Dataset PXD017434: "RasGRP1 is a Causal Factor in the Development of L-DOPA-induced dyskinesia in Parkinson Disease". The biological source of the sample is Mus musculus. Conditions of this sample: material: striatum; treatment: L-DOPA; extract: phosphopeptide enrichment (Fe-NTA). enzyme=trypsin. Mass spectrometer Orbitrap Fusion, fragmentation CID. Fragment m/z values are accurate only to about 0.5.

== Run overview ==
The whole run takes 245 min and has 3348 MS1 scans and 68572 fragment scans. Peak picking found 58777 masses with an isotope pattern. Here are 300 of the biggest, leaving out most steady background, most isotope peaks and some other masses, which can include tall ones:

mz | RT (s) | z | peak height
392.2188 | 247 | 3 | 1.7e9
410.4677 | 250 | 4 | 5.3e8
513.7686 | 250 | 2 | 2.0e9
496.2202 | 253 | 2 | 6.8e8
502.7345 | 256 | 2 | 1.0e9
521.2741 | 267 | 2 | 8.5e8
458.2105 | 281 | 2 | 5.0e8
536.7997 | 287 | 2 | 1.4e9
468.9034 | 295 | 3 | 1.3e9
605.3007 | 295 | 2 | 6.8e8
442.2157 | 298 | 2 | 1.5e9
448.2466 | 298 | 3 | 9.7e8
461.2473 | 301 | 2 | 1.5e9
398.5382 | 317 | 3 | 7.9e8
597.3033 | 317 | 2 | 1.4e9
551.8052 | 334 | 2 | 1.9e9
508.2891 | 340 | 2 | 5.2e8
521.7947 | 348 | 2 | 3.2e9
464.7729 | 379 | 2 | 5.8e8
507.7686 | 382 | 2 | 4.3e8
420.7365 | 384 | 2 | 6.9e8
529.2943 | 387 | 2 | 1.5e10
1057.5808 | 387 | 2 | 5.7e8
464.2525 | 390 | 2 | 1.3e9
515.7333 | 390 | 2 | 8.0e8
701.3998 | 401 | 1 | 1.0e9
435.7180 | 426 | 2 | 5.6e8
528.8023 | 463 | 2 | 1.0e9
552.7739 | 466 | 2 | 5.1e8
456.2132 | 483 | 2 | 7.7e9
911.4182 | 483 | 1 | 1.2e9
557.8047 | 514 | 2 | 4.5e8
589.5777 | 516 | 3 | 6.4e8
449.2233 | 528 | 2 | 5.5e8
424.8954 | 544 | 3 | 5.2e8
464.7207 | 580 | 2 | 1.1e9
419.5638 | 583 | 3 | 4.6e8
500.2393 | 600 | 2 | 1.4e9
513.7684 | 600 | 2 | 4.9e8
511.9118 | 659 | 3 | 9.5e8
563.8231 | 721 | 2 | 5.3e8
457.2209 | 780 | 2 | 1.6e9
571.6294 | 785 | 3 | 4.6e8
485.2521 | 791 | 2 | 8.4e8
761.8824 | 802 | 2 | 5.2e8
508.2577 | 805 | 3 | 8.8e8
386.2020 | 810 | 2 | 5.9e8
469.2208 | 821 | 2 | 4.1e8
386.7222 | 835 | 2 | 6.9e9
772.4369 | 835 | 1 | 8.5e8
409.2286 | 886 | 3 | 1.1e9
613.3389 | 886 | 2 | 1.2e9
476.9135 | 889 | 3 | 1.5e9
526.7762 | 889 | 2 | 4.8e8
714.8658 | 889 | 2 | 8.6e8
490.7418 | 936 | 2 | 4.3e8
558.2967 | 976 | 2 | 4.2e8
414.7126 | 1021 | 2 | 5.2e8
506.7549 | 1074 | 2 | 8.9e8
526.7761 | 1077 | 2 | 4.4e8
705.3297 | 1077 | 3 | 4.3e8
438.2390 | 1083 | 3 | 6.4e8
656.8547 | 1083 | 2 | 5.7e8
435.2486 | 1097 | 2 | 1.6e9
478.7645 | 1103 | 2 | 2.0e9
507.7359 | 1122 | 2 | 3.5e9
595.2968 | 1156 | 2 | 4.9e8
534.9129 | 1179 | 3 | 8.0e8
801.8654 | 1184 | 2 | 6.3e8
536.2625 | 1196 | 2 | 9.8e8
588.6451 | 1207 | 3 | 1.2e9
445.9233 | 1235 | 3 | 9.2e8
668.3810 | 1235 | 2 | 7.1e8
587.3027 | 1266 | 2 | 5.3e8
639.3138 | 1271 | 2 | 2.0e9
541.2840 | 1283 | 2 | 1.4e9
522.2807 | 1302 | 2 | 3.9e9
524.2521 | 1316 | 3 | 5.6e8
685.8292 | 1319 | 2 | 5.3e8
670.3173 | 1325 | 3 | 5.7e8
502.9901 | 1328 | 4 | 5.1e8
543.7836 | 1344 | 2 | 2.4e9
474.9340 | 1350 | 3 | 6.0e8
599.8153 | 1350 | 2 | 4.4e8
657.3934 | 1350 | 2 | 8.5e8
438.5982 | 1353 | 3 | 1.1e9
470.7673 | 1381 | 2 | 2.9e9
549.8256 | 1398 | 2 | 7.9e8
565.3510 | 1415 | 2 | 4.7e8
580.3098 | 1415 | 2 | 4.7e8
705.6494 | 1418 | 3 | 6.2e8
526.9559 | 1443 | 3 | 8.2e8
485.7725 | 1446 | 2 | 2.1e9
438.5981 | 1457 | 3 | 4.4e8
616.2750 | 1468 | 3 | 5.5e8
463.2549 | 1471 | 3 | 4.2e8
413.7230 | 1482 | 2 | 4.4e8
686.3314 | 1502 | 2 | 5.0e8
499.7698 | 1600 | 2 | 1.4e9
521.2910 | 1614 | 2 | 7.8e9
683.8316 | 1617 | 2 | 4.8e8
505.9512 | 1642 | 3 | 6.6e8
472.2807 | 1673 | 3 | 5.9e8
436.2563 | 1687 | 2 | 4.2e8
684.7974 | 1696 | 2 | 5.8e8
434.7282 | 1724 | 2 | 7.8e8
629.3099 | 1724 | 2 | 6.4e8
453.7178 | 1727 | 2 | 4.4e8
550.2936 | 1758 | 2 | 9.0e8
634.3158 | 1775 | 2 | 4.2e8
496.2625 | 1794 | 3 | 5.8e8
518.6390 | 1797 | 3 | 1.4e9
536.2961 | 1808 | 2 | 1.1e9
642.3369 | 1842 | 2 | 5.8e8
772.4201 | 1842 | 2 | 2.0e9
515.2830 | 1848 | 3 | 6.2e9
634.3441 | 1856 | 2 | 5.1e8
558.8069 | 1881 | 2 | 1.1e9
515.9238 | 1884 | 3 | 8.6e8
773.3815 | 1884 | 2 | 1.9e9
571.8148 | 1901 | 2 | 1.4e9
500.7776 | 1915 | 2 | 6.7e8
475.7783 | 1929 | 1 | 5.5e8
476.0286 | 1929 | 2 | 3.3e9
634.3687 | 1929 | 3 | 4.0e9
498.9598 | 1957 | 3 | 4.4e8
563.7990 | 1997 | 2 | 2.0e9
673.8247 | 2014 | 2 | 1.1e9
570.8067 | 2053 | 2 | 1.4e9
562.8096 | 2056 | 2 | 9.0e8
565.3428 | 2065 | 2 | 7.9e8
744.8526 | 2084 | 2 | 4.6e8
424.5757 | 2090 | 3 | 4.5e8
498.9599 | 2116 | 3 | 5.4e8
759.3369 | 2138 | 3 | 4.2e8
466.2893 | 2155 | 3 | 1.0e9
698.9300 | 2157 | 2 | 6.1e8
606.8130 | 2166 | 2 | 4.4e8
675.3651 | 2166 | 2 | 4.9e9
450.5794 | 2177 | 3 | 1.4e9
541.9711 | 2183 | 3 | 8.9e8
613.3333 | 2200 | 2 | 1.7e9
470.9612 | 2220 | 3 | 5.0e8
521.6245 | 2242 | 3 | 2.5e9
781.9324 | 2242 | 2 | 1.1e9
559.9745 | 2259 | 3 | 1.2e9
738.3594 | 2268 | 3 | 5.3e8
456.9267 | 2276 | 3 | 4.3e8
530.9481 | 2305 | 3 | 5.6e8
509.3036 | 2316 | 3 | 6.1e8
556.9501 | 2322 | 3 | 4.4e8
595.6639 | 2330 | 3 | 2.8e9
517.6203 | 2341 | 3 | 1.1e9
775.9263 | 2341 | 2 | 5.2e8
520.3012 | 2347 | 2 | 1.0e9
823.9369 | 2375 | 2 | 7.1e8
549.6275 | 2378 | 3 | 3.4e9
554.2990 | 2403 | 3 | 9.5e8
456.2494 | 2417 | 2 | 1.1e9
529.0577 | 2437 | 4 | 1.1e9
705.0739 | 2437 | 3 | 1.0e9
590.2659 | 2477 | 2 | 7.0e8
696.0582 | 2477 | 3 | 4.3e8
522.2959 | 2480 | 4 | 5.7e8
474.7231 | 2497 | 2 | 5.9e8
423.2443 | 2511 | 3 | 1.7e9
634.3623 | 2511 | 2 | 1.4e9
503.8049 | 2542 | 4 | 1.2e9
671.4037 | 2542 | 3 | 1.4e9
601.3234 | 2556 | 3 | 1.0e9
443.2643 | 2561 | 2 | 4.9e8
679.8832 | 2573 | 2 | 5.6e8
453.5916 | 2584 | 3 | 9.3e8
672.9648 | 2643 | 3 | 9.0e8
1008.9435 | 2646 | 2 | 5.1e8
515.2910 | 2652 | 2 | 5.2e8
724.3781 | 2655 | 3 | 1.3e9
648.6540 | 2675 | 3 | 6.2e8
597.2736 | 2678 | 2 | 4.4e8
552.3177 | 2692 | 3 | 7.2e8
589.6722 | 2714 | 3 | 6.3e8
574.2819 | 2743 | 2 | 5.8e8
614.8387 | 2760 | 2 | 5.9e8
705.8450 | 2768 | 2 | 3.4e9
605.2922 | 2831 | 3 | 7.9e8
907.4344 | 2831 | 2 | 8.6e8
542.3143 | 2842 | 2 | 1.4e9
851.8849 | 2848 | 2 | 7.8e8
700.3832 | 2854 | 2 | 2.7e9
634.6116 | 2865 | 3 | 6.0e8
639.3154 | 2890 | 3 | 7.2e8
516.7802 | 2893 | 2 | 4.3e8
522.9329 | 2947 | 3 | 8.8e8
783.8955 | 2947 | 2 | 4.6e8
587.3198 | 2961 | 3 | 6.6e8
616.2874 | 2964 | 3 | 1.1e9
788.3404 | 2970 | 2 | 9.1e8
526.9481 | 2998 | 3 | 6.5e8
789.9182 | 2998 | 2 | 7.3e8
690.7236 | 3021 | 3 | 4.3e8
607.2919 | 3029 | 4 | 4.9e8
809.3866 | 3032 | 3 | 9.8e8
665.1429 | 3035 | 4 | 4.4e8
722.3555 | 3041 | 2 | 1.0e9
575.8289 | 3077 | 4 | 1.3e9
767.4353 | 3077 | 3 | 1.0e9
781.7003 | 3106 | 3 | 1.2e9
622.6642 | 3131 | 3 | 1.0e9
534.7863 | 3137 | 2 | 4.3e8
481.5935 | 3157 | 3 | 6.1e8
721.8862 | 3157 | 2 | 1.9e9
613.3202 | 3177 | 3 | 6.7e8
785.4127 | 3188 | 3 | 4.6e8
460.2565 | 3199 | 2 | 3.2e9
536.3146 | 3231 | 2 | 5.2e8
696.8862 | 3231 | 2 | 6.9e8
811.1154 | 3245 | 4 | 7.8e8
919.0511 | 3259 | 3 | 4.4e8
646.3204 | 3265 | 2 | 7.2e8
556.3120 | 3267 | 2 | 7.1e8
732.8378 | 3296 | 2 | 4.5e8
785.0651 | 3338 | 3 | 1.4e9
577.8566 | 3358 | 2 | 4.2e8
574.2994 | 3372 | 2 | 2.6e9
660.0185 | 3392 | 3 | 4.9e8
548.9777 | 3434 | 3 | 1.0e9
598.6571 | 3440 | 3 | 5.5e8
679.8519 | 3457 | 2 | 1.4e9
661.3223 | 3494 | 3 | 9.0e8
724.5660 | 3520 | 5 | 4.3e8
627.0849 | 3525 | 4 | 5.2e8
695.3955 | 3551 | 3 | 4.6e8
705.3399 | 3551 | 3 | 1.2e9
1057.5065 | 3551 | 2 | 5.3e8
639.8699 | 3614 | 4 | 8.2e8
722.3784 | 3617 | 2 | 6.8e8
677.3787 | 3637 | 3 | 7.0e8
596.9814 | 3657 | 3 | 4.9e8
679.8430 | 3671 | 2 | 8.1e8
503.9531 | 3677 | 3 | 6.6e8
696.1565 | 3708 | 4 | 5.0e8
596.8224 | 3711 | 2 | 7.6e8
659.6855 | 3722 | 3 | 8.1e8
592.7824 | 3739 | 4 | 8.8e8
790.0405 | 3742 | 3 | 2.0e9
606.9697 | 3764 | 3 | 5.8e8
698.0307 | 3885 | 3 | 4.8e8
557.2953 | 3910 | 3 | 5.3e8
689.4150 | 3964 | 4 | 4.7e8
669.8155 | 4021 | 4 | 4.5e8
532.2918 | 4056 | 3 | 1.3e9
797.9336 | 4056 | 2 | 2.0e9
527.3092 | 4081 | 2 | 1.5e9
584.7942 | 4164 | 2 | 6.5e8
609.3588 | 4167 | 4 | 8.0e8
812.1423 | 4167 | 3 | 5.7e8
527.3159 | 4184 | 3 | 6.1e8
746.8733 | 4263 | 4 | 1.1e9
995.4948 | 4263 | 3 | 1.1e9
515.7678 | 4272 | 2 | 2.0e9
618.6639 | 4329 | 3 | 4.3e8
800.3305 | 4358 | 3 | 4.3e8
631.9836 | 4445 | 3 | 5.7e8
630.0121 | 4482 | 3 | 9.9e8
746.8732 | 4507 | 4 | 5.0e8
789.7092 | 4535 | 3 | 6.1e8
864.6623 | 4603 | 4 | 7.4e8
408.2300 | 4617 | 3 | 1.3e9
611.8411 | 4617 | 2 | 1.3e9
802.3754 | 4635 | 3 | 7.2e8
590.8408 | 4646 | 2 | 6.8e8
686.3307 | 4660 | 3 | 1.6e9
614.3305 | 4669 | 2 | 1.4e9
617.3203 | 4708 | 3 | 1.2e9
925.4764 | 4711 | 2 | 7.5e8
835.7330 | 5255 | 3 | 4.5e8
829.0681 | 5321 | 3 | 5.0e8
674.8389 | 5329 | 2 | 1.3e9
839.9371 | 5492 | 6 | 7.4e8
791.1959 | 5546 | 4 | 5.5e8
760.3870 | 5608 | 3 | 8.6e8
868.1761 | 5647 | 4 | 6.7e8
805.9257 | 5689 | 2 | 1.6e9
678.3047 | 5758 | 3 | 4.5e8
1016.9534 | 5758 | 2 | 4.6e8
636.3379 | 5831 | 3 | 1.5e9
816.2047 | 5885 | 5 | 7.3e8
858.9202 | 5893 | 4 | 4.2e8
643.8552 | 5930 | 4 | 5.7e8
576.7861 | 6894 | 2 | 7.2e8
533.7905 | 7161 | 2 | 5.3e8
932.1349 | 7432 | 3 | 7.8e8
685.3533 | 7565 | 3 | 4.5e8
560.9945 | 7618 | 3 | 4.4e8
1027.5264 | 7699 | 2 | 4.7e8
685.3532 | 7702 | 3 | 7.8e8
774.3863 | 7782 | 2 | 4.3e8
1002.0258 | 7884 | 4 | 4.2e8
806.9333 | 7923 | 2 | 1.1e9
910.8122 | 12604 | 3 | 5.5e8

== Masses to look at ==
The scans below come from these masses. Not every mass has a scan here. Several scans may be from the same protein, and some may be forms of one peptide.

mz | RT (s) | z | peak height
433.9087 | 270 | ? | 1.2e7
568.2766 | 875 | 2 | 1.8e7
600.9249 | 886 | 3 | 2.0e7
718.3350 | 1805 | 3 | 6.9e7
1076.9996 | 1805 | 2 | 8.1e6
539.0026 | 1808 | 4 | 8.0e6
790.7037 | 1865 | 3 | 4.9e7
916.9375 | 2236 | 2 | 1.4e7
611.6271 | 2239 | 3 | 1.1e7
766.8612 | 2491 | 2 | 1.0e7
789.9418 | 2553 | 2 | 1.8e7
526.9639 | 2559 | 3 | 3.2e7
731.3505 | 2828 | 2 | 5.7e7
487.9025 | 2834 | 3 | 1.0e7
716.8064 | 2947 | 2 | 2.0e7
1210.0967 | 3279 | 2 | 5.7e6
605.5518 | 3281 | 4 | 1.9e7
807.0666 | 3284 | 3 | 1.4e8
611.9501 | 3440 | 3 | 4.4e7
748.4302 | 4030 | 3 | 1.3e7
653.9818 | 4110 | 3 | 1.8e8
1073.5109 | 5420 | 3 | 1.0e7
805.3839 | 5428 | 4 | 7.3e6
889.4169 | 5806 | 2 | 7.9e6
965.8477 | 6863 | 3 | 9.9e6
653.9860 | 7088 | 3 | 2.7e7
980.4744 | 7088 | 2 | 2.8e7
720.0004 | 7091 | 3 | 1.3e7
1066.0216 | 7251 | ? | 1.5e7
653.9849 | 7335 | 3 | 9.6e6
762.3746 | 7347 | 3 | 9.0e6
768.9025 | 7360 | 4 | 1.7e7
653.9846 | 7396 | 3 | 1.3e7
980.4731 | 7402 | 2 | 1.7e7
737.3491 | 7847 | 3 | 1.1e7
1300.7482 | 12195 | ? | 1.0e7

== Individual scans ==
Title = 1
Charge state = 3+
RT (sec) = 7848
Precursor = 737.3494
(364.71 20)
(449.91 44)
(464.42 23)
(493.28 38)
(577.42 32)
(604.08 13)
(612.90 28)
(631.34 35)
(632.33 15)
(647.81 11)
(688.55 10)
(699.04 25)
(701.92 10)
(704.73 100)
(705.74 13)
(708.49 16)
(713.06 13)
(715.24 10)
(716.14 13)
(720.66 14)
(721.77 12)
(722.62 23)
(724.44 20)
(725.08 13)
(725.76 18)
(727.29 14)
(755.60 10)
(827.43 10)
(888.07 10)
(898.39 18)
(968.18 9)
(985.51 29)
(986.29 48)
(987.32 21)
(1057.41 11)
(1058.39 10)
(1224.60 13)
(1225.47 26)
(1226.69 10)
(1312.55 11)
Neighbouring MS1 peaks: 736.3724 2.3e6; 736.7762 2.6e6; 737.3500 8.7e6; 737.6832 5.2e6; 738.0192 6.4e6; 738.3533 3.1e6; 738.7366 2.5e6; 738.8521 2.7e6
Best match: (ac)-NSTPGDTRDAPAPSHPAPSHR
Chance of being right: 0.80
Protein: Retinitis pigmentosa 1-like 1 protein (Rp1l1, Q8CGM2), if the peptide is right
Peak labels: y(9) 985.51; y(11)(2+) 577.42; y(12) 1224.60; y(12)(2+) 612.90; b(7) 715.24; b(9) 986.29; b(10) 1057.41; b(12) 1225.47; b(9) iso1 987.32

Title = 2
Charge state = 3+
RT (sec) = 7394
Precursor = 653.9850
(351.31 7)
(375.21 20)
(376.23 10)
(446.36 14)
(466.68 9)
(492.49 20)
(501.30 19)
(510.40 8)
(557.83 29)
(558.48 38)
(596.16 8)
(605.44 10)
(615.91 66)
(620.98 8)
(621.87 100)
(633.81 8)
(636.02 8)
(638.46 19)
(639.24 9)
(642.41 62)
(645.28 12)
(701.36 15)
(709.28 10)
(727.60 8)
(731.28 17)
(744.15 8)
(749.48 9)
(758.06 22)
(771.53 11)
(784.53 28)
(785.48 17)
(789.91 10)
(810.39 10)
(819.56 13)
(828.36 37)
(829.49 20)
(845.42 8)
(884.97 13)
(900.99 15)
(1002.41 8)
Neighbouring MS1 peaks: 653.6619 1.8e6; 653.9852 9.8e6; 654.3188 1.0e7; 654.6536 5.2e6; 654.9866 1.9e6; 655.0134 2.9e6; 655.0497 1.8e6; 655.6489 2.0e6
Best match: (tmt)-EQLMNSSLGS(ph)GTASLR
Chance of being right: 0.45
Other candidates: (tmt)-EQLMNSSLGSGT(ph)ASLR (confidence 0.40)
The site of the modification is ambiguous.
Protein: Disks large homolog 4 (Dlg4, Q62108)
Peak labels (best match): y(3) 375.21; y(4) 446.36; y(7) 771.53; y(8) 828.36; y(11)(2+) 558.48; b(4) 731.28; b(5) 845.42; b(12)(2+) 758.06; b(7)-17 1002.41; b(13)-18(2+) 784.53; y(8) iso1 829.49

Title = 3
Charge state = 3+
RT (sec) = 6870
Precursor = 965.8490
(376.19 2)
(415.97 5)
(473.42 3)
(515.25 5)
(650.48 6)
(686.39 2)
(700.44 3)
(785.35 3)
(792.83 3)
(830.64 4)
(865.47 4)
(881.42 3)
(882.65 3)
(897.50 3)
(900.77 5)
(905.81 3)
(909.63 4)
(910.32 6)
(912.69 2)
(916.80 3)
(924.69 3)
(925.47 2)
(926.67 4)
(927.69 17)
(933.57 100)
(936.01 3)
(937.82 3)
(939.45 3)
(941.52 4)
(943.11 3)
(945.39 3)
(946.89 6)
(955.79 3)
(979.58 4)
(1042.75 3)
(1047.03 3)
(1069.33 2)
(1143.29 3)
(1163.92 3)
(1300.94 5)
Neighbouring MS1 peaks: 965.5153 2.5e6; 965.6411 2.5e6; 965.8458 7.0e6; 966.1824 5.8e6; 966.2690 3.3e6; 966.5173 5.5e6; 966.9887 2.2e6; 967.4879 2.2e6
Best match: (tmt)-VADGQISTEVS(ph)EAPVASDK(tmt)PK(tmt)
Chance of being right: 0.50
Other candidates: (tmt)-VADGQIS(ph)TEVSEAPVASDK(tmt)PK(tmt) (confidence 0.25); (tmt)-VADGQIST(ph)EVSEAPVASDK(tmt)PK(tmt) (confidence 0.20)
The site of the modification is ambiguous.
Protein: Sodium- and chloride-dependent GABA transporter 1 (Slc6a1, P31648)
Peak labels (best match): y(1) 376.19; y(3) 830.64; y(3)(2+) 415.97; b(3) 515.25; b(5) 700.44; precursor-98(3+) 933.57

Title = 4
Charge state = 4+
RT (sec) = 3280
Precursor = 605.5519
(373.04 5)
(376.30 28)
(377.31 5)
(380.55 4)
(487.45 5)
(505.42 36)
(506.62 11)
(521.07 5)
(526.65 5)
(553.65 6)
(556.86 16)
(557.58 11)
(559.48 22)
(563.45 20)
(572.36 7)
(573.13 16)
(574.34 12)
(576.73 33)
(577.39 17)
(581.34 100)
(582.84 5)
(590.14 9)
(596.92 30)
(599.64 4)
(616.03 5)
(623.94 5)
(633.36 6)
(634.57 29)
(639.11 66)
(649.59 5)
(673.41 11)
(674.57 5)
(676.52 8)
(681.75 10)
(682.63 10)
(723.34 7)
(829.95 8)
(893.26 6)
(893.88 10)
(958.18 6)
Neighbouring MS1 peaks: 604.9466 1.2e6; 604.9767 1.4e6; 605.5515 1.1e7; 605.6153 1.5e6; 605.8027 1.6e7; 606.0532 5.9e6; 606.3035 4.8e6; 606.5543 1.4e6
Best match: (tmt)-ETNVSK(tmt)EDT(ph)DQEEK(tmt)
Chance of being right: 0.90
Other candidates: (tmt)-ETNVS(ph)K(tmt)EDTDQEEK(tmt) (confidence 0.05)
The site of the modification is ambiguous.
Protein: PC4 and SFRS1-interacting protein (Psip1, Q99JF8)
Peak labels (best match): y(1) 376.30; y(2) 505.42; b(4) 673.41; b(6)(2+) 559.48; b(7)(2+) 623.94; b(11)(2+) 893.88; b(12)(2+) 958.18; b(8)(2+) or y(13)-18(3+) 681.75; precursor-98(4+) 581.34; y(1) iso1 377.31; y(2) iso1 506.62; b(4) iso1 674.57

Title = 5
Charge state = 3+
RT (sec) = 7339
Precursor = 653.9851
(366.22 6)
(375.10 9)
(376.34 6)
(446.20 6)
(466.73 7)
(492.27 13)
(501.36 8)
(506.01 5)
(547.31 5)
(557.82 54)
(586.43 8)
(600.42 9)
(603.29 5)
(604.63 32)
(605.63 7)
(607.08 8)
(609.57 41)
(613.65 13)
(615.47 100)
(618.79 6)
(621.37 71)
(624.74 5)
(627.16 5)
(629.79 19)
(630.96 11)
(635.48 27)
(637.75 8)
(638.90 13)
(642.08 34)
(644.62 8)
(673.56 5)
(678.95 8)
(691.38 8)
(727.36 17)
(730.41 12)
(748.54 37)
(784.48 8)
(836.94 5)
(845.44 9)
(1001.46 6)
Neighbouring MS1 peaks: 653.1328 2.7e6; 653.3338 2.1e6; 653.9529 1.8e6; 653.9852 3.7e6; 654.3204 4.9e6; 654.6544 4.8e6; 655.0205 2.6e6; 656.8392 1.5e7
Best match: (tmt)-EQLMNSS(ph)LGSGTASLR
Chance of being right: 0.65
Other candidates: (tmt)-EQLMNS(ph)SLGSGTASLR (confidence 0.30)
The site of the modification is ambiguous.
Protein: Disks large homolog 4 (Dlg4, Q62108)
Peak labels (best match): y(4) 446.20; y(5) 547.31; y(6) 604.63; y(7) 691.38; y(8) 748.54; y(12)(2+) 615.47; b(3) 600.42; b(5) 845.44; b(9)(2+) 635.48; b(10)(2+) 678.95; b(14)(2+) 836.94; y(8)-18 730.41; b(7)-98 1001.46; b(8)-98(2+) 557.82; b(10)-98(2+) 629.79; b(13)-18(2+) 784.48; y(3) or y(8)(2+) 375.10; precursor-98(3+) 621.37; y(6) iso1 605.63

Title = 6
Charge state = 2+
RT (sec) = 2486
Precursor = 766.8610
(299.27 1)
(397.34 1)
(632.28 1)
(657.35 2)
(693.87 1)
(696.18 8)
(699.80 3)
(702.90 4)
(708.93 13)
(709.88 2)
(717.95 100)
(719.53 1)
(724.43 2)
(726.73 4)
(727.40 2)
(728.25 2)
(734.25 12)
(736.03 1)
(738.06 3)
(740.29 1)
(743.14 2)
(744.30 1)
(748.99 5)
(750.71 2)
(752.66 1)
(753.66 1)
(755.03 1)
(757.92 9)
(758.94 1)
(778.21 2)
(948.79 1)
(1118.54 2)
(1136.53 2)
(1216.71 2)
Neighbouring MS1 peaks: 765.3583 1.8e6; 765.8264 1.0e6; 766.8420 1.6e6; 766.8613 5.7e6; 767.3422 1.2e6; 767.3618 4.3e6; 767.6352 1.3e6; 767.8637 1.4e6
Best match: (tmt)-S(ph)PSSSTGSIASSR
Chance of being right: 0.55
Protein: Disintegrin and metalloproteinase domain-containing protein 22 (Adam22, Q9R1V6), if the peptide is right
Peak labels: y(8) 778.21; y(12) 1136.53; b(5)-98 657.35; b(5)-17 738.06; precursor-98(2+) 717.95; precursor-18(2+) 757.92

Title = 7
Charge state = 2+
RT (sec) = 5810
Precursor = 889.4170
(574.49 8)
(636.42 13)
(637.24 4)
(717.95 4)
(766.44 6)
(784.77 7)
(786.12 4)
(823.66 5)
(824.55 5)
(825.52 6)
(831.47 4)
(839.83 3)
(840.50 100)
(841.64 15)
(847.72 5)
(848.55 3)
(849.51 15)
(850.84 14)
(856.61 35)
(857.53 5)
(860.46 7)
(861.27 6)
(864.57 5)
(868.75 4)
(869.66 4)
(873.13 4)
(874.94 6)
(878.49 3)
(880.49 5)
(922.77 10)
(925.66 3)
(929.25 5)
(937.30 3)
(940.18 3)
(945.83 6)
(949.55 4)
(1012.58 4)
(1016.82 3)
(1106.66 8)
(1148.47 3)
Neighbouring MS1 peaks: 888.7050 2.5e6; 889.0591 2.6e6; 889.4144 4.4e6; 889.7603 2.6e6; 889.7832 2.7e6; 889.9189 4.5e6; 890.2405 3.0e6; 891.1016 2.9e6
Best match: (tmt)-S(ph)C(cam)DLAGVETC(cam)K(tmt)
Chance of being right: 0.90
Protein: Leucine carboxyl methyltransferase 1 (Lcmt1, A2RTH5)
Peak labels: y(4) 766.44; y(6) 922.77; y(8) 1106.66; b(5) 856.61; b(7) 1012.58; y(5)-18 847.72; b(3)-98 574.49; precursor-98(2+) 840.50; b(5) iso1 857.53

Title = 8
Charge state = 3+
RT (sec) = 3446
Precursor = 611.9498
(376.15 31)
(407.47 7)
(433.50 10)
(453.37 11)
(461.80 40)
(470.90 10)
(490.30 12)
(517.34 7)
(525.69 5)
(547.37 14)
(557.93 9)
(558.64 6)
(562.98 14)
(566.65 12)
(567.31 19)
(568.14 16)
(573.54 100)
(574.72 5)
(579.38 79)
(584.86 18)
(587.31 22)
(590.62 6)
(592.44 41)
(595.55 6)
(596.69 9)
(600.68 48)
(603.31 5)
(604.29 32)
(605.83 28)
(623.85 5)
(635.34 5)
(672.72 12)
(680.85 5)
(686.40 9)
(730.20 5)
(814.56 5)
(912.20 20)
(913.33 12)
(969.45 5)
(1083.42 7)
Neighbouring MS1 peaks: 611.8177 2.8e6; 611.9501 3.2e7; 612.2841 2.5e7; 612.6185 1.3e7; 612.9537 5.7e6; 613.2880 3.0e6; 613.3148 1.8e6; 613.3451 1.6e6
Best match: (tmt)-SNS(ph)WQGNM(ox)GGNK(tmt)
Chance of being right: 0.75
Other candidates: (tmt)-S(ph)NSWQGNM(ox)GGNK(tmt) (confidence 0.25)
The site of the modification is ambiguous.
Protein: Disintegrin and metalloproteinase domain-containing protein 22 (Adam22, Q9R1V6)
Peak labels (best match): y(1) 376.15; y(2) 490.30; y(3) 547.37; y(4) 604.29; y(6)(2+) 433.50; y(7)(2+) 461.80; y(8)(2+) 525.69; b(5) 912.20; b(6) 969.45; b(7) 1083.42; b(10)(2+) 672.72; y(4)-17 587.31; b(4)-98 686.40; b(8)-98(2+) 566.65; b(9)-98(2+) 595.55; b(9)-18(2+) 635.34; b(10)-98(2+) 623.85; b(11)-98(2+) 680.85; precursor-98(3+) 579.38; b(5) iso1 913.33

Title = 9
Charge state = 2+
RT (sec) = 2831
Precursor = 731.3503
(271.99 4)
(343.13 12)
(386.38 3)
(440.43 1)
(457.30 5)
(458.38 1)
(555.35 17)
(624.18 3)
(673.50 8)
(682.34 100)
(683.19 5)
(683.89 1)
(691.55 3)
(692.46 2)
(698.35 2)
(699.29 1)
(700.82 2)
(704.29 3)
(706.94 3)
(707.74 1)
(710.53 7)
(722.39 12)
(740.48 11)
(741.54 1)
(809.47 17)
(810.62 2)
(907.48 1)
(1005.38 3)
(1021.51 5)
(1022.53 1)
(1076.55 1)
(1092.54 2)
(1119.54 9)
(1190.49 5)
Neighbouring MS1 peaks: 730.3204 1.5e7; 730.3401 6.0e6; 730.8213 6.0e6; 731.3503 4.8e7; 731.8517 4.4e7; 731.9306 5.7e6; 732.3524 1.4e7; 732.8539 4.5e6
Best match: (tmt)-GVAPADS(ph)PDAPR
Chance of being right: 0.99
Protein: Ankyrin repeat and IBR domain-containing protein 1 (Ankib1, Q6ZPS6)
Peak labels: y(2) 271.99; y(3) 343.13; y(5) 555.35; y(9) 1005.38; b(2) 386.38; b(3) 457.30; b(6) 740.48; b(9) 1119.54; b(10) 1190.49; y(6)-98 624.18; y(6)-18 704.29; b(7)-98 809.47; b(9)-98 1021.51; b(10)-98 1092.54; precursor-98(2+) 682.34; b(6) iso1 741.54; b(9)-98 iso1 1022.53

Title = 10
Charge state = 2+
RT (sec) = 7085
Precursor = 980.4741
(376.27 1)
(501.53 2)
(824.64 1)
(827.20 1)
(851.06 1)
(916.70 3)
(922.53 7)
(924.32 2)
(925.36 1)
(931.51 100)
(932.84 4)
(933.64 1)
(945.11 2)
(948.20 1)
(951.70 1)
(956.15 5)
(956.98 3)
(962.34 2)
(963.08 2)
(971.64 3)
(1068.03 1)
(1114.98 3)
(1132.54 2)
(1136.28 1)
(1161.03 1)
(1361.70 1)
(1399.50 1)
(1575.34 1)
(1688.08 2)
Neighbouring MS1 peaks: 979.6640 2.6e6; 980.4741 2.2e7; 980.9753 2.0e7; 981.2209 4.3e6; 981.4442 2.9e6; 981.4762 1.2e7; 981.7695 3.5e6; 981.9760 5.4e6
Best match: (tmt)-EQLMNSSLGS(ph)GTASLR
Chance of being right: 0.25
Other candidates: (tmt)-EQLMNSSLGSGTAS(ph)LR (confidence 0.15); (tmt)-EQLMNSSLGSGT(ph)ASLR (confidence 0.10)
The site of the modification is ambiguous.
Protein: Disks large homolog 4 (Dlg4, Q62108), if the peptide is right
Peak labels (best match): b(8) 1132.54; precursor-98(2+) 931.51; precursor-18(2+) 971.64

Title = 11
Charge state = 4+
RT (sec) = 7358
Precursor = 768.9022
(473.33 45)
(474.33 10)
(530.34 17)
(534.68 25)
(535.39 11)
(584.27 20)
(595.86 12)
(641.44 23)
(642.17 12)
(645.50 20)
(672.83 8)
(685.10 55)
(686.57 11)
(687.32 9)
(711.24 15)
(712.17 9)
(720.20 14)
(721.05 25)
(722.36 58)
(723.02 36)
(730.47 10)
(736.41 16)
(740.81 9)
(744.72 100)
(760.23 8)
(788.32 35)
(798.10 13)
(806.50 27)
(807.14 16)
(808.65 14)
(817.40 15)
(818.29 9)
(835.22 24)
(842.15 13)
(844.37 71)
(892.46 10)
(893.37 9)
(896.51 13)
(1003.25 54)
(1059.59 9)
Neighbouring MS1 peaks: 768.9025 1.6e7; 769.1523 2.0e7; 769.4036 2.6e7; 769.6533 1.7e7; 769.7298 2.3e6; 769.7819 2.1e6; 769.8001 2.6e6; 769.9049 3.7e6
Best match: (tmt)-QVDTEEAGMVTAATASNVK(tmt)AS(ph)PK(tmt)
Chance of being right: 0.98
Protein: PC4 and SFRS1-interacting protein (Psip1, Q99JF8)
Peak labels: y(2) 473.33; y(4) 711.24; y(7)(2+) 641.44; y(8)(2+) 685.10; y(11)(2+) 806.50; y(12)(2+) 842.15; y(13)(2+) 892.46; b(8) 1059.59; b(14)(2+) 817.40; b(16)(2+) 896.51; b(18)(2+) 1003.25; b(12)-18(2+) or y(10)-98(2+) 722.36; precursor-98(4+) 744.72; y(2) iso1 474.33

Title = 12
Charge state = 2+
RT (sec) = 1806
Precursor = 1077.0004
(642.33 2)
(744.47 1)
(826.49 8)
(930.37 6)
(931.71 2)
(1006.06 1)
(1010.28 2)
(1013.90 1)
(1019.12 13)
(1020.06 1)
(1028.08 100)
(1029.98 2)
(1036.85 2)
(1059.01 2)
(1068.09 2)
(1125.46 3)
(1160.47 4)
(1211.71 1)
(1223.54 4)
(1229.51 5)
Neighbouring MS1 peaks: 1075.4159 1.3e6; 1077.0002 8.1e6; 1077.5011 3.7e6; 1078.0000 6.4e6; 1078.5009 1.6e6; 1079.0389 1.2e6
Best match: (tmt)-TGNNQADTES(ph)PSHEK(tmt)
Chance of being right: 0.90
Protein: Voltage-dependent L-type calcium channel subunit alpha-1C (Cacna1c, Q01815)
Peak labels: y(3) 642.33; y(5) 826.49; y(8) 1223.54; b(7) 930.37; b(9) 1160.47; y(8)-98 1125.46; b(10)-98 1229.51; precursor-98(2+) 1028.08

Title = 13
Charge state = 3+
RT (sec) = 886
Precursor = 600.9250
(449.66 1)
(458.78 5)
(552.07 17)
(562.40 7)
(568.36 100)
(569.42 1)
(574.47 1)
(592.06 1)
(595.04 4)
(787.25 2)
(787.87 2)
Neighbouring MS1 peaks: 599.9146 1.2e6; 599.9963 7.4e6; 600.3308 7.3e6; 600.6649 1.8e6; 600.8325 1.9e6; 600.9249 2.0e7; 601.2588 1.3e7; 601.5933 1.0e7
Best match: (tmt)-GNS(ph)PSDESEERER
Chance of being right: 0.30
Other candidates: (tmt)-GNSPSDES(ph)EERER (confidence 0.25); (tmt)-GNSPS(ph)DESEERER (confidence 0.05)
The site of the modification is ambiguous.
Protein: Astrotactin-1 (Astn1, Q61137), if the peptide is right
Peak labels (best match): y(6)-18 787.25; y(7)-18(2+) 458.78; precursor-98(3+) 568.36; precursor-18(3+) 595.04

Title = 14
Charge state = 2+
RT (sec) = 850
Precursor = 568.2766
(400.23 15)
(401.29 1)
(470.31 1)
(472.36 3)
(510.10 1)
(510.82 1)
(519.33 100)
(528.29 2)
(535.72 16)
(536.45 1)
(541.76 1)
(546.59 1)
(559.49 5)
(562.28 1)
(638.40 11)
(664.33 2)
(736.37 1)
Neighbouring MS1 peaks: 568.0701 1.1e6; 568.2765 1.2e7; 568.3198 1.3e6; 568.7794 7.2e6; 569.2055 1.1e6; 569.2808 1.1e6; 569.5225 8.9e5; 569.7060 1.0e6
Best match: (tmt)-QNPS(ph)PGAR
Chance of being right: 0.90
Protein: Junctophilin-1 (Jph1, Q9ET80)
Peak labels: y(4) 400.23; b(2) 472.36; b(4)-98 638.40; precursor-98(2+) 519.33; precursor-18(2+) 559.49; y(4) iso1 401.29

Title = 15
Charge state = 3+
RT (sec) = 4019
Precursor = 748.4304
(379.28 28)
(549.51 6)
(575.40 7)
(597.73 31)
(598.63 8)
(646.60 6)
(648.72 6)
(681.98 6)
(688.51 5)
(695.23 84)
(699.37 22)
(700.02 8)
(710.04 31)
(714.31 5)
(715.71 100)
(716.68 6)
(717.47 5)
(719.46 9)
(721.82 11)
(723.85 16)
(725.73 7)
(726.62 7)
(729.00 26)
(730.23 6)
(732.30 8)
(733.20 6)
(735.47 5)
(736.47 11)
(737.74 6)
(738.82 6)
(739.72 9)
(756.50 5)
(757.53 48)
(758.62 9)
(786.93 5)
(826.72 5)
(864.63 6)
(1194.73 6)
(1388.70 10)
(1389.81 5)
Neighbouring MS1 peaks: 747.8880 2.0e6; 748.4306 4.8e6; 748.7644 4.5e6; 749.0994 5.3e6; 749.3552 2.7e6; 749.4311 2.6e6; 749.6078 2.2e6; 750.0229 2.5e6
Best match: (tmt)-SK(tmt)T(ph)PPPPPQTVQAK(tmt)
Chance of being right: 0.60
Other candidates: (tmt)-S(ph)K(tmt)TPPPPPQTVQAK(tmt) (confidence 0.30)
The site of the modification is ambiguous.
Protein: Adenomatous polyposis coli protein (Apc, B2RUG9)
Peak labels (best match): y(3) 575.40; y(8)(2+) 549.51; y(9) 1194.73; y(9)(2+) 597.73; y(11) 1388.70; y(11)(2+) 695.23; b(3)-98 757.53; b(3)-98(2+) 379.28; b(10)-98(2+) or y(12)-98(2+) 736.47; precursor-98(3+) 715.71; b(3)-98 iso1 758.62; y(11) iso1 1389.81

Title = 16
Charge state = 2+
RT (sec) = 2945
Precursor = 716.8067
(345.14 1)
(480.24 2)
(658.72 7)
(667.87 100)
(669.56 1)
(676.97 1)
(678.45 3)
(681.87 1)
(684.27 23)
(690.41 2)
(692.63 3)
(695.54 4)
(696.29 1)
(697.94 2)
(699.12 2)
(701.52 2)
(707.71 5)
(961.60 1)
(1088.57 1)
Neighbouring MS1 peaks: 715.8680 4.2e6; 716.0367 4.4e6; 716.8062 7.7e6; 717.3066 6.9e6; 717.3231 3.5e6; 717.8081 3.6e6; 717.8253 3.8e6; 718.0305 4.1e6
Best match: (tmt)-DWGS(ph)SSGSQGR
Chance of being right: 0.40
Other candidates: (tmt)-DWGSS(ph)SGSQGR (confidence 0.05); (tmt)-DWGSSS(ph)GSQGR (confidence 0.05); (tmt)-DWGSSSGS(ph)QGR (confidence 0.05)
The site of the modification is ambiguous.
Protein: Disks large homolog 4 (Dlg4, Q62108), if the peptide is right
Peak labels (best match): y(7) 678.45; precursor-98(2+) 667.87; precursor-18(2+) 707.71

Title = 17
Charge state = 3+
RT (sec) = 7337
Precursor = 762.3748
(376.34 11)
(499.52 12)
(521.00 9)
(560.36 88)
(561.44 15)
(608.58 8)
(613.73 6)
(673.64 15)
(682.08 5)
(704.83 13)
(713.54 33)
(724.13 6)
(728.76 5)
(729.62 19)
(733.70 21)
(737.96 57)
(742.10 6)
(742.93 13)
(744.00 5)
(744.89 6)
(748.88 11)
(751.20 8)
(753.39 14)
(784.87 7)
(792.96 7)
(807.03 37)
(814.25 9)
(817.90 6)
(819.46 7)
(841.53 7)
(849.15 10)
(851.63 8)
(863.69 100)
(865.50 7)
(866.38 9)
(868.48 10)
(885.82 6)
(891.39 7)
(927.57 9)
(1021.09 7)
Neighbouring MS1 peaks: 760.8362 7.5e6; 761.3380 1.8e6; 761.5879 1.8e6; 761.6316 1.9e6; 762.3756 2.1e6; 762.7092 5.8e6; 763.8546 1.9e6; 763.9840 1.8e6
Best match: (tmt)-VHSDS(ph)ETDDIGFIPSK(tmt)
Chance of being right: 0.30
Other candidates: (tmt)-VHS(ph)DSETDDIGFIPSK(tmt) (confidence 0.30); (tmt)-VHSDSET(ph)DDIGFIPSK(tmt) (confidence 0.20)
The site of the modification is ambiguous.
Protein: Disks large homolog 4 (Dlg4, Q62108), if the peptide is right
Peak labels (best match): y(1) 376.34; y(3) 560.36; y(4) 673.64; b(10)(2+) 704.83; b(11)(2+) 733.70; b(12)(2+) 807.03; b(13)(2+) 863.69; y(13)-98(2+) 817.90; b(6)-98 866.38; y(3) iso1 561.44

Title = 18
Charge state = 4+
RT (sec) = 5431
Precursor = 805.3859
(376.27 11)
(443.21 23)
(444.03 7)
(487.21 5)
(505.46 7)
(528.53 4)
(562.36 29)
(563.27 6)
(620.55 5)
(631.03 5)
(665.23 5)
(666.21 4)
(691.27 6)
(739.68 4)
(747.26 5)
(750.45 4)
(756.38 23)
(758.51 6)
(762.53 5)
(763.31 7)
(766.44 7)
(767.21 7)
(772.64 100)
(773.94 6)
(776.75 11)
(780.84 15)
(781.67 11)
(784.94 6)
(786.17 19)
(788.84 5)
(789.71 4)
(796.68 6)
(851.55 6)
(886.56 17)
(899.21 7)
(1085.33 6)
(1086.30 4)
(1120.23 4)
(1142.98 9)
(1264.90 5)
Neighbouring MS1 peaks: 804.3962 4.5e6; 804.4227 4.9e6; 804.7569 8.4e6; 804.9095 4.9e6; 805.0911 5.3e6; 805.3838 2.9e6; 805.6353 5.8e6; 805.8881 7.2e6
Best match: (tmt)-NLAK(tmt)PGVTSTSDS(ph)EDEDDQEGEK(tmt)
Chance of being right: 0.25
Other candidates: (tmt)-NLAK(tmt)PGVTSTS(ph)DSEDEDDQEGEK(tmt) (confidence 0.25); (tmt)-NLAK(tmt)PGVTS(ph)TSDSEDEDDQEGEK(tmt) (confidence 0.20); (tmt)-NLAK(tmt)PGVTST(ph)SDSEDEDDQEGEK(tmt) (confidence 0.15)
The site of the modification is ambiguous.
Protein: PC4 and SFRS1-interacting protein (Psip1, Q99JF8)
Peak labels (best match): y(1) 376.27; y(2) 505.46; y(3) 562.36; y(4) 691.27; b(3) 528.53; b(4)(2+) 443.21; b(8)(2+) 620.55; b(13)(2+) 899.21; b(17)(2+) 1142.98; b(19)(2+) 1264.90; y(11)-18(2+) 786.17; precursor-98(4+) 780.84; y(3) iso1 563.27

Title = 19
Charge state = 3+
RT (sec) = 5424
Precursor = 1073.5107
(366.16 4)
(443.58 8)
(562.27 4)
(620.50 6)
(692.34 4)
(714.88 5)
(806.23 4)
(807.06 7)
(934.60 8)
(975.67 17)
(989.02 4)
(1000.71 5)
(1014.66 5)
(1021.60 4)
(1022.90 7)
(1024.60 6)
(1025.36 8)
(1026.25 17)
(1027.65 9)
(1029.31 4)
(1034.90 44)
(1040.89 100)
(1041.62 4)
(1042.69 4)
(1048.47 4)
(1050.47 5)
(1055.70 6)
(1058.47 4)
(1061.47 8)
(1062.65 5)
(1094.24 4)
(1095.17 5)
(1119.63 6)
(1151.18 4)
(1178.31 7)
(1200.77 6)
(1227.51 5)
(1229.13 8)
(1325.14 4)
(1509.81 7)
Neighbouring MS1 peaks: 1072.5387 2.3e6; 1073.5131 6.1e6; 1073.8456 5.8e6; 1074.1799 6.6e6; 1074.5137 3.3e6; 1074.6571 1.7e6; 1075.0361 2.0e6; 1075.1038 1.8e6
Best match: (tmt)-NLAK(tmt)PGVTSTS(ph)DSEDEDDQEGEK(tmt)
Chance of being right: 0.30
Other candidates: (tmt)-NLAK(tmt)PGVTS(ph)TSDSEDEDDQEGEK(tmt) (confidence 0.25); (tmt)-NLAK(tmt)PGVTST(ph)SDSEDEDDQEGEK(tmt) (confidence 0.20); (tmt)-NLAK(tmt)PGVTSTSDS(ph)EDEDDQEGEK(tmt) (confidence 0.10)
The site of the modification is ambiguous.
Protein: PC4 and SFRS1-interacting protein (Psip1, Q99JF8)
Peak labels (best match): y(3) 562.27; y(6) 934.60; y(11) 1509.81; b(4)(2+) 443.58; b(8)(2+) 620.50; b(18)(2+) 1200.77; b(17)-98(2+) 1094.24

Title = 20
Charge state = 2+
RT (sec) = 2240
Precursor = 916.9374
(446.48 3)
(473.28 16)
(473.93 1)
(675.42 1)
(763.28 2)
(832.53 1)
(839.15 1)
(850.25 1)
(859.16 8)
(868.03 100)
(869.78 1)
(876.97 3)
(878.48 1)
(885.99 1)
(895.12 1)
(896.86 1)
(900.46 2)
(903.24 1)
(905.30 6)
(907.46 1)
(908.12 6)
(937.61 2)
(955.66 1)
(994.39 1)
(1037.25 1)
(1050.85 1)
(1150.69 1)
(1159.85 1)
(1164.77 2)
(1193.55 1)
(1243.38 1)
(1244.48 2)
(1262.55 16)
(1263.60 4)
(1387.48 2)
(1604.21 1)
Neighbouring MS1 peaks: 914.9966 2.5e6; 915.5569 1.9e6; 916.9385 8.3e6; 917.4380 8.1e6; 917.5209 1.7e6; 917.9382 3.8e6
Best match: (tmt)-TDSTESSGAQS(ph)PK(tmt)
Chance of being right: 0.99
Protein: Adenomatous polyposis coli protein (Apc, B2RUG9)
Peak labels: y(2) 473.28; b(2) 446.48; b(5) 763.28; b(10) 1193.55; b(11)-98 1262.55; precursor-98(2+) 868.03; precursor-18(2+) 908.12; b(11)-98 iso1 1263.60

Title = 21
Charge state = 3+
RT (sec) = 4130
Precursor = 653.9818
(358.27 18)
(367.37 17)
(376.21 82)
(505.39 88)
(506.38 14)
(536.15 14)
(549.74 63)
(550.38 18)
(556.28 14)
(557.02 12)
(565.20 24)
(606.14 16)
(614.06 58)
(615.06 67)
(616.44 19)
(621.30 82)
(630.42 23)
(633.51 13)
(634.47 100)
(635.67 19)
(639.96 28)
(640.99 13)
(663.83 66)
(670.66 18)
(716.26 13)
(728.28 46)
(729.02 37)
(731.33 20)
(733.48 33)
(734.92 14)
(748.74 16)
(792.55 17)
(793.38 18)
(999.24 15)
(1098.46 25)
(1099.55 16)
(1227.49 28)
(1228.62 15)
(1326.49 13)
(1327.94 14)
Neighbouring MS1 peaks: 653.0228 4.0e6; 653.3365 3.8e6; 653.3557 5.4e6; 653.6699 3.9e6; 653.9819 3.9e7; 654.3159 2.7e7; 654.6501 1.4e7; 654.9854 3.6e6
Best match: (tmt)-QSNAS(ph)SDVEVEEK(tmt)
Chance of being right: 0.50
Other candidates: (tmt)-QSNASS(ph)DVEVEEK(tmt) (confidence 0.30); (tmt)-QS(ph)NASSDVEVEEK(tmt) (confidence 0.20)
The site of the modification is ambiguous.
Protein: PC4 and SFRS1-interacting protein (Psip1, Q99JF8)
Peak labels (best match): y(1) 376.21; y(2) 505.39; y(3) 634.47; y(4) 733.48; y(4)(2+) 367.37; b(1) 358.27; b(4) 630.42; b(8) 1098.46; b(8)(2+) 549.74; b(9) 1227.49; b(9)(2+) 614.06; b(10) 1326.49; b(10)(2+) 663.83; b(11)(2+) 728.28; y(3)-18 616.44; b(9)-98(2+) 565.20; b(10)-98(2+) 615.06; precursor-98(3+) 621.30; y(2) iso1 506.38; b(8) iso1 1099.55

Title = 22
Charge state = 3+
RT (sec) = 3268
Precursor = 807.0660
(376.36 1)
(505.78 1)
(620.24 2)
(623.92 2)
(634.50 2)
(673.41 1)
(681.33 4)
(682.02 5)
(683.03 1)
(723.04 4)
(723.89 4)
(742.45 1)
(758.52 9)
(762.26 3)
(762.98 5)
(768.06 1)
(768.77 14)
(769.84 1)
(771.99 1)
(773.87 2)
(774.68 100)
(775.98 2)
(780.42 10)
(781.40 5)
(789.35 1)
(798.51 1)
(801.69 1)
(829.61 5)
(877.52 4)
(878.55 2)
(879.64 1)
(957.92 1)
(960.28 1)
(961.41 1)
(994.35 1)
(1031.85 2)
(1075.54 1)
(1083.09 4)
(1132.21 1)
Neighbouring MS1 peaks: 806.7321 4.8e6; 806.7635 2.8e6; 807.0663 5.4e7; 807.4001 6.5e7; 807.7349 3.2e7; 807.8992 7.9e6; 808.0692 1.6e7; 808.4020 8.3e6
Best match: (tmt)-ETNVSK(tmt)EDT(ph)DQEEK(tmt)
Chance of being right: 0.95
Protein: PC4 and SFRS1-interacting protein (Psip1, Q99JF8)
Peak labels: y(5) 877.52; b(8)(2+) 681.33; b(10)(2+) 829.61; y(7)-98 1075.54; b(9)-98(2+) 723.04; b(9)-18(2+) 762.98; b(10)-98(2+) 780.42; precursor-98(3+) 774.68; y(5) iso1 878.55

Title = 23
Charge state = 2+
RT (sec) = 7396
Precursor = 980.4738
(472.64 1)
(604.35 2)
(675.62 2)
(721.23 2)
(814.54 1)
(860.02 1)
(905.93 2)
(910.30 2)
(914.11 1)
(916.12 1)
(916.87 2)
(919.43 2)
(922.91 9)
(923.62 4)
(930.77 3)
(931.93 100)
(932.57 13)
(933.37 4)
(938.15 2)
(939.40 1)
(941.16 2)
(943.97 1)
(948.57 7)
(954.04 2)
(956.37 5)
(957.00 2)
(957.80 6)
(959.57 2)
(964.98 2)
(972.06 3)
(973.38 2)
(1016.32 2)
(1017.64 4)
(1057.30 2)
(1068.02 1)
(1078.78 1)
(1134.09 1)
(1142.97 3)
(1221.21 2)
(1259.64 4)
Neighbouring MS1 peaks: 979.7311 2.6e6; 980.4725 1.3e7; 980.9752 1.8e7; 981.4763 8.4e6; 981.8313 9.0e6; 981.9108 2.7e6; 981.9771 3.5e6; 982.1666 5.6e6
Best match: (tmt)-EQLMNSSLGS(ph)GTASLR
Chance of being right: 0.35
Other candidates: (tmt)-EQLMNSS(ph)LGSGTASLR (confidence 0.20); (tmt)-EQLMNS(ph)SLGSGTASLR (confidence 0.15); (tmt)-EQLMNSSLGSGTAS(ph)LR (confidence 0.10)
The site of the modification is ambiguous.
Protein: Disks large homolog 4 (Dlg4, Q62108)
Peak labels (best match): y(6) 604.35; b(6) 932.57; y(9)-18 923.62; y(11)-98 1017.64; precursor-98(2+) 931.93

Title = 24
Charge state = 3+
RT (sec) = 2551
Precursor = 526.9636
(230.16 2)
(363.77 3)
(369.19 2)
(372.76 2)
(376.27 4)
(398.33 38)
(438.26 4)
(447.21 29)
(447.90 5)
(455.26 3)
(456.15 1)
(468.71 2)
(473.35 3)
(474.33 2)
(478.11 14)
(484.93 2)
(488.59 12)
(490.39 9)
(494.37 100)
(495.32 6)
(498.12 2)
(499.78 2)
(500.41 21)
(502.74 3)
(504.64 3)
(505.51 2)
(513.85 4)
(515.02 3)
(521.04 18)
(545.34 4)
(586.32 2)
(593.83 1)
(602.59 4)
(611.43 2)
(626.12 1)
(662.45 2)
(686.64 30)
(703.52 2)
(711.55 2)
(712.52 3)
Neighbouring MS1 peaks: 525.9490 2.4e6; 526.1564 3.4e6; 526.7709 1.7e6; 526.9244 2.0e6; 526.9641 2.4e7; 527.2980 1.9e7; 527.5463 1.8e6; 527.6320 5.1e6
Best match: (tmt)-VGSPRS(ph)PVNK(tmt)
Chance of being right: 0.85
Other candidates: (tmt)-VGS(ph)PRSPVNK(tmt) (confidence 0.15)
The site of the modification is ambiguous.
Protein: Astrotactin-1 (Astn1, Q61137)
Peak labels (best match): y(1) 376.27; y(2) 490.39; y(4) 686.64; b(9)(2+) 602.59; b(3)-18 455.26; b(6)-98(2+) 398.33; b(6)(2+) or b(7)-98(2+) 447.21; precursor-98(3+) 494.37; precursor-18(3+) 521.04

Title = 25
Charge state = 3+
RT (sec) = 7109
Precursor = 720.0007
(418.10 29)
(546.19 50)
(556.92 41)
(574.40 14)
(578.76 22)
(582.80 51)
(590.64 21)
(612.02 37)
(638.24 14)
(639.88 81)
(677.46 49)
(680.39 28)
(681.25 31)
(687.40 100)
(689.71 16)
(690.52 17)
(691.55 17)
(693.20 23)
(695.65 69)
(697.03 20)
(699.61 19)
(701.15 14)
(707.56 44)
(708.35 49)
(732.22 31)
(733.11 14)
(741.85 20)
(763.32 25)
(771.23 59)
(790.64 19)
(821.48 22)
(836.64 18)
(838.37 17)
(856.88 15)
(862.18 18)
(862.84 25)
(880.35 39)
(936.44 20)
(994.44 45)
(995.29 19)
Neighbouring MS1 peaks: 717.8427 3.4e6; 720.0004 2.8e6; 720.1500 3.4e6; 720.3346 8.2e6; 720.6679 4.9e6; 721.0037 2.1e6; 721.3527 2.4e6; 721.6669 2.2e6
Best match: (tmt)-SVS(ph)PTVNPMSTAMQNER
Chance of being right: 0.75
Other candidates: (tmt)-SVSPT(ph)VNPMSTAMQNER (confidence 0.20); (tmt)-S(ph)VSPTVNPMSTAMQNER (confidence 0.05)
The site of the modification is ambiguous.
Protein: Bone morphogenetic protein receptor type-2 (Bmpr2, O35607)
Peak labels (best match): y(3) 418.10; y(4) 546.19; y(5) 677.46; y(8) 936.44; y(10)(2+) 582.80; y(11)(2+) 639.88; y(12)(2+) 689.71; b(6) 880.35; b(7) 994.44; b(9)(2+) 612.02; b(5)-18 763.32; b(11)-18(2+) 697.03; b(4) or y(12)-18(2+) 680.39; precursor-98(3+) 687.40; b(7) iso1 995.29

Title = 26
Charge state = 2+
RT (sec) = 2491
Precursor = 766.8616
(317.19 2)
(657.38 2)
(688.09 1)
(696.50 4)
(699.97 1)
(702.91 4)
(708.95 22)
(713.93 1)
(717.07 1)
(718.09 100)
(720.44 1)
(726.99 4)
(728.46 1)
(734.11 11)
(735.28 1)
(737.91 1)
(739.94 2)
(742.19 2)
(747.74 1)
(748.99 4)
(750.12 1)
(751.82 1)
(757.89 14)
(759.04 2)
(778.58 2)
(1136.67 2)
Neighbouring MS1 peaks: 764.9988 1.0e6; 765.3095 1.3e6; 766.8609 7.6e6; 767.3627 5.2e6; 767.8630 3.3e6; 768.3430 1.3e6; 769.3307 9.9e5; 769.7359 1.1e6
Best match: (tmt)-S(ph)PSSSTGSIASSR
Chance of being right: 0.20
Other candidates: (tmt)-SPSSS(ph)TGSIASSR (confidence 0.10); (tmt)-SPS(ph)SSTGSIASSR (confidence 0.10); (tmt)-SPSS(ph)STGSIASSR (confidence 0.10)
The site of the modification is ambiguous.
Protein: Disintegrin and metalloproteinase domain-containing protein 22 (Adam22, Q9R1V6), if the peptide is right
Peak labels (best match): y(8) 778.58; y(12) 1136.67; b(5)-98 657.38; precursor-98(2+) 718.09; precursor-18(2+) 757.89

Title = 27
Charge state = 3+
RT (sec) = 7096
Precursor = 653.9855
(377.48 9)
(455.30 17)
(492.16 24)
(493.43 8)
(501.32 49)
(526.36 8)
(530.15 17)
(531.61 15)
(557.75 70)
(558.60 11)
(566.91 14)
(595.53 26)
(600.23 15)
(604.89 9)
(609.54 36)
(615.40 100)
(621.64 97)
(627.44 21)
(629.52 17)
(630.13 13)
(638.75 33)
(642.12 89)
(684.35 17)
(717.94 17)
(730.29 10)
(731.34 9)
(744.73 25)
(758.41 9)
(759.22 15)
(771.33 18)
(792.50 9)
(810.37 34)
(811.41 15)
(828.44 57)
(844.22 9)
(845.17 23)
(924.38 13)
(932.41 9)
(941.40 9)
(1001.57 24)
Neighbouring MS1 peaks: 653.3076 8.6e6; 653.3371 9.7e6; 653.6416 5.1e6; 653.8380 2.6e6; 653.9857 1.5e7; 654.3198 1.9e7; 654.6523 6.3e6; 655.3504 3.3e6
Best match: (tmt)-EQLMNSSLGSGTAS(ph)LR
Chance of being right: 0.95
Other candidates: (tmt)-EQLMNSSLGSGT(ph)ASLR (confidence 0.05)
The site of the modification is ambiguous.
Protein: Disks large homolog 4 (Dlg4, Q62108)
Peak labels (best match): y(3) 455.30; y(4) 526.36; y(5) 627.44; y(6) 684.35; y(7) 771.33; y(8) 828.44; y(9) 941.40; y(12)(2+) 615.40; b(3) 600.23; b(6) 932.41; b(8)(2+) 566.91; b(9)(2+) 595.53; b(10)(2+) 638.75; b(12)(2+) 717.94; b(7)-18 1001.57; precursor-98(3+) 621.64

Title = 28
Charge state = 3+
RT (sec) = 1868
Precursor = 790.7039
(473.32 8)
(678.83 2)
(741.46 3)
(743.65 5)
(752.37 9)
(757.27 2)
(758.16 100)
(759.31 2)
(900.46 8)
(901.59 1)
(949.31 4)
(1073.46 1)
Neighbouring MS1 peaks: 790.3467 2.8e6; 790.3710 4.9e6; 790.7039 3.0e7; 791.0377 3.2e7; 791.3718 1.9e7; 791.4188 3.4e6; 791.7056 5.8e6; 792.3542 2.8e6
Best match: (tmt)-GNS(ph)PSDESEERERDPK(tmt)
Chance of being right: 0.30
Other candidates: (tmt)-GNSPSDES(ph)EERERDPK(tmt) (confidence 0.25)
The site of the modification is ambiguous.
Protein: Astrotactin-1 (Astn1, Q61137), if the peptide is right
Peak labels (best match): y(2) 473.32; y(10)-18(2+) 743.65; b(14)-98(2+) 900.46; b(5) or y(10)(2+) 752.37; precursor-98(3+) 758.16

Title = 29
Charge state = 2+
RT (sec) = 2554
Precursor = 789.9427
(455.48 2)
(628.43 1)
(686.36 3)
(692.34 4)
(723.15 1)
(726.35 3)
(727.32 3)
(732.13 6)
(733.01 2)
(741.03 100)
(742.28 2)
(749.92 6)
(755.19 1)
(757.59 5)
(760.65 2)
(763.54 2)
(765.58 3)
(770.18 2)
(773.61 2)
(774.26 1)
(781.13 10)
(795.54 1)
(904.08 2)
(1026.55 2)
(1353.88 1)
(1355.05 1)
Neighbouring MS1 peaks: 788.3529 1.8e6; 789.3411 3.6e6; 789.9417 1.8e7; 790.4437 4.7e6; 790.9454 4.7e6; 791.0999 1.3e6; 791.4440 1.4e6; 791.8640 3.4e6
Best match: (tmt)-VGS(ph)PRSPVNK(tmt)
Chance of being right: 0.80
Other candidates: (tmt)-VGSPRS(ph)PVNK(tmt) (confidence 0.10)
The site of the modification is ambiguous.
Protein: Astrotactin-1 (Astn1, Q61137)
Peak labels (best match): y(4) 686.36; y(7) 1026.55; b(3)-98 455.48; b(6)-98 795.54; precursor-98(2+) 741.03; precursor-18(2+) 781.13

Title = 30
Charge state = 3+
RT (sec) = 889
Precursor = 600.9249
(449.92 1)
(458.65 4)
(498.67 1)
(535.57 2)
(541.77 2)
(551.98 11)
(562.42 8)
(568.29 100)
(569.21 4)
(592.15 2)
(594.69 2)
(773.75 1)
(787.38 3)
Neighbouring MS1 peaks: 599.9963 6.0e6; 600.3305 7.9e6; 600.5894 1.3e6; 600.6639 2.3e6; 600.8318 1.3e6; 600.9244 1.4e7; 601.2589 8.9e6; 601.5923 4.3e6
Best match: (tmt)-GNS(ph)PSDESEERER
Chance of being right: 0.35
Other candidates: (tmt)-GNSPSDES(ph)EERER (confidence 0.15); (tmt)-GNSPS(ph)DESEERER (confidence 0.05)
The site of the modification is ambiguous.
Protein: Astrotactin-1 (Astn1, Q61137), if the peptide is right
Peak labels (best match): y(6)-18 787.38; y(7)-18(2+) 458.65

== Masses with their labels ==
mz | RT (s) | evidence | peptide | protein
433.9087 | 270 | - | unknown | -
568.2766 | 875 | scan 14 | (tmt)-QNPS(ph)PGAR | Jph1
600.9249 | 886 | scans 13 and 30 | (tmt)-GNS(ph)PSDESEERER (only a guess) | Astn1, if the peptide is right
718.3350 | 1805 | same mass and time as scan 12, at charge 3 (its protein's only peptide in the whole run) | (tmt)-TGNNQADTES(ph)PSHEK(tmt) | Cacna1c (rests on one peptide)
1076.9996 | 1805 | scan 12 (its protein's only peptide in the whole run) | (tmt)-TGNNQADTES(ph)PSHEK(tmt) | Cacna1c (rests on one peptide)
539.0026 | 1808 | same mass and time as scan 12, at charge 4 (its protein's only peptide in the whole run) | (tmt)-TGNNQADTES(ph)PSHEK(tmt) | Cacna1c (rests on one peptide)
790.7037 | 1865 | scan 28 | (tmt)-GNS(ph)PSDESEERERDPK(tmt) (only a guess) | Astn1, if the peptide is right
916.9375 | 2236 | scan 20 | (tmt)-TDSTESSGAQS(ph)PK(tmt) | Apc
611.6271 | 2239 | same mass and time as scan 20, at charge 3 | (tmt)-TDSTESSGAQS(ph)PK(tmt) | Apc
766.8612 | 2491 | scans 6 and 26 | (tmt)-S(ph)PSSSTGSIASSR (uncertain) | Adam22, if the peptide is right
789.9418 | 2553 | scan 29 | (tmt)-VGS(ph)PRSPVNK(tmt) (site uncertain) | Astn1
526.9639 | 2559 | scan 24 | (tmt)-VGSPRS(ph)PVNK(tmt) (site uncertain) | Astn1
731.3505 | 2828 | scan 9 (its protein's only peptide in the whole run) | (tmt)-GVAPADS(ph)PDAPR | Ankib1 (rests on one peptide)
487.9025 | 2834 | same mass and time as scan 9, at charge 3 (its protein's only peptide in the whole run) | (tmt)-GVAPADS(ph)PDAPR | Ankib1 (rests on one peptide)
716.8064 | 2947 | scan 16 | (tmt)-DWGS(ph)SSGSQGR (only a guess) | Dlg4, if the peptide is right
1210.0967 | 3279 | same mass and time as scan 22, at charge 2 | (tmt)-ETNVSK(tmt)EDT(ph)DQEEK(tmt) | Psip1
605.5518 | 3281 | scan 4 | (tmt)-ETNVSK(tmt)EDT(ph)DQEEK(tmt) (site uncertain) | Psip1
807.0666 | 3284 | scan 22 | (tmt)-ETNVSK(tmt)EDT(ph)DQEEK(tmt) | Psip1
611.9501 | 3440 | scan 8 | (tmt)-SNS(ph)WQGNM(ox)GGNK(tmt) (site uncertain) | Adam22
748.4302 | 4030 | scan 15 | (tmt)-SK(tmt)T(ph)PPPPPQTVQAK(tmt) (site uncertain) | Apc
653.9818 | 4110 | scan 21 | (tmt)-QSNAS(ph)SDVEVEEK(tmt) (site uncertain) | Psip1
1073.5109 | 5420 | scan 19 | (tmt)-NLAK(tmt)PGVTSTS(ph)DSEDEDDQEGEK(tmt) (site uncertain) | Psip1
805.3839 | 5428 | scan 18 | (tmt)-NLAK(tmt)PGVTSTSDS(ph)EDEDDQEGEK(tmt) (site uncertain) | Psip1
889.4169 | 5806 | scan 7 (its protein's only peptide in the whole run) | (tmt)-S(ph)C(cam)DLAGVETC(cam)K(tmt) | Lcmt1 (rests on one peptide)
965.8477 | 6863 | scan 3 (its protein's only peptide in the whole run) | (tmt)-VADGQISTEVS(ph)EAPVASDK(tmt)PK(tmt) (site uncertain) | Slc6a1 (rests on one peptide)
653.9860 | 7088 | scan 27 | (tmt)-EQLMNSSLGSGTAS(ph)LR (site uncertain) | Dlg4
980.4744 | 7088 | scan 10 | (tmt)-EQLMNSSLGS(ph)GTASLR (only a guess) | Dlg4, if the peptide is right
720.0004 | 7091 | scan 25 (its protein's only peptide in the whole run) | (tmt)-SVS(ph)PTVNPMSTAMQNER (site uncertain) | Bmpr2 (rests on one peptide)
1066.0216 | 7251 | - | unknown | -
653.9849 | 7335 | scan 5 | (tmt)-EQLMNSS(ph)LGSGTASLR (site uncertain) | Dlg4
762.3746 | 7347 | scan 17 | (tmt)-VHSDS(ph)ETDDIGFIPSK(tmt) (only a guess) | Dlg4, if the peptide is right
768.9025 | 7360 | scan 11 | (tmt)-QVDTEEAGMVTAATASNVK(tmt)AS(ph)PK(tmt) | Psip1
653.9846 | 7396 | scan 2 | (tmt)-EQLMNSSLGS(ph)GTASLR (site uncertain) | Dlg4
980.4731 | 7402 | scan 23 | (tmt)-EQLMNSSLGS(ph)GTASLR (site uncertain) | Dlg4
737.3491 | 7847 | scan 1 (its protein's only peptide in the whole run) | (ac)-NSTPGDTRDAPAPSHPAPSHR (uncertain) | Rp1l1, if the peptide is right (rests on one peptide)
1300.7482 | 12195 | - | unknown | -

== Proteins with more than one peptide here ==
- Scans 4, 11, 18, 19, 21 and 22: 4 peptides of PC4 and SFRS1-interacting protein (Psip1, Q99JF8). These scans cover residues 101-127, 156-178 and 262-284 of its 528 residues.
- Scans 15 and 20: 2 peptides of Adenomatous polyposis coli protein (Apc, B2RUG9). These scans cover residues 1435-1448 and 2819-2831 of its 2842 residues.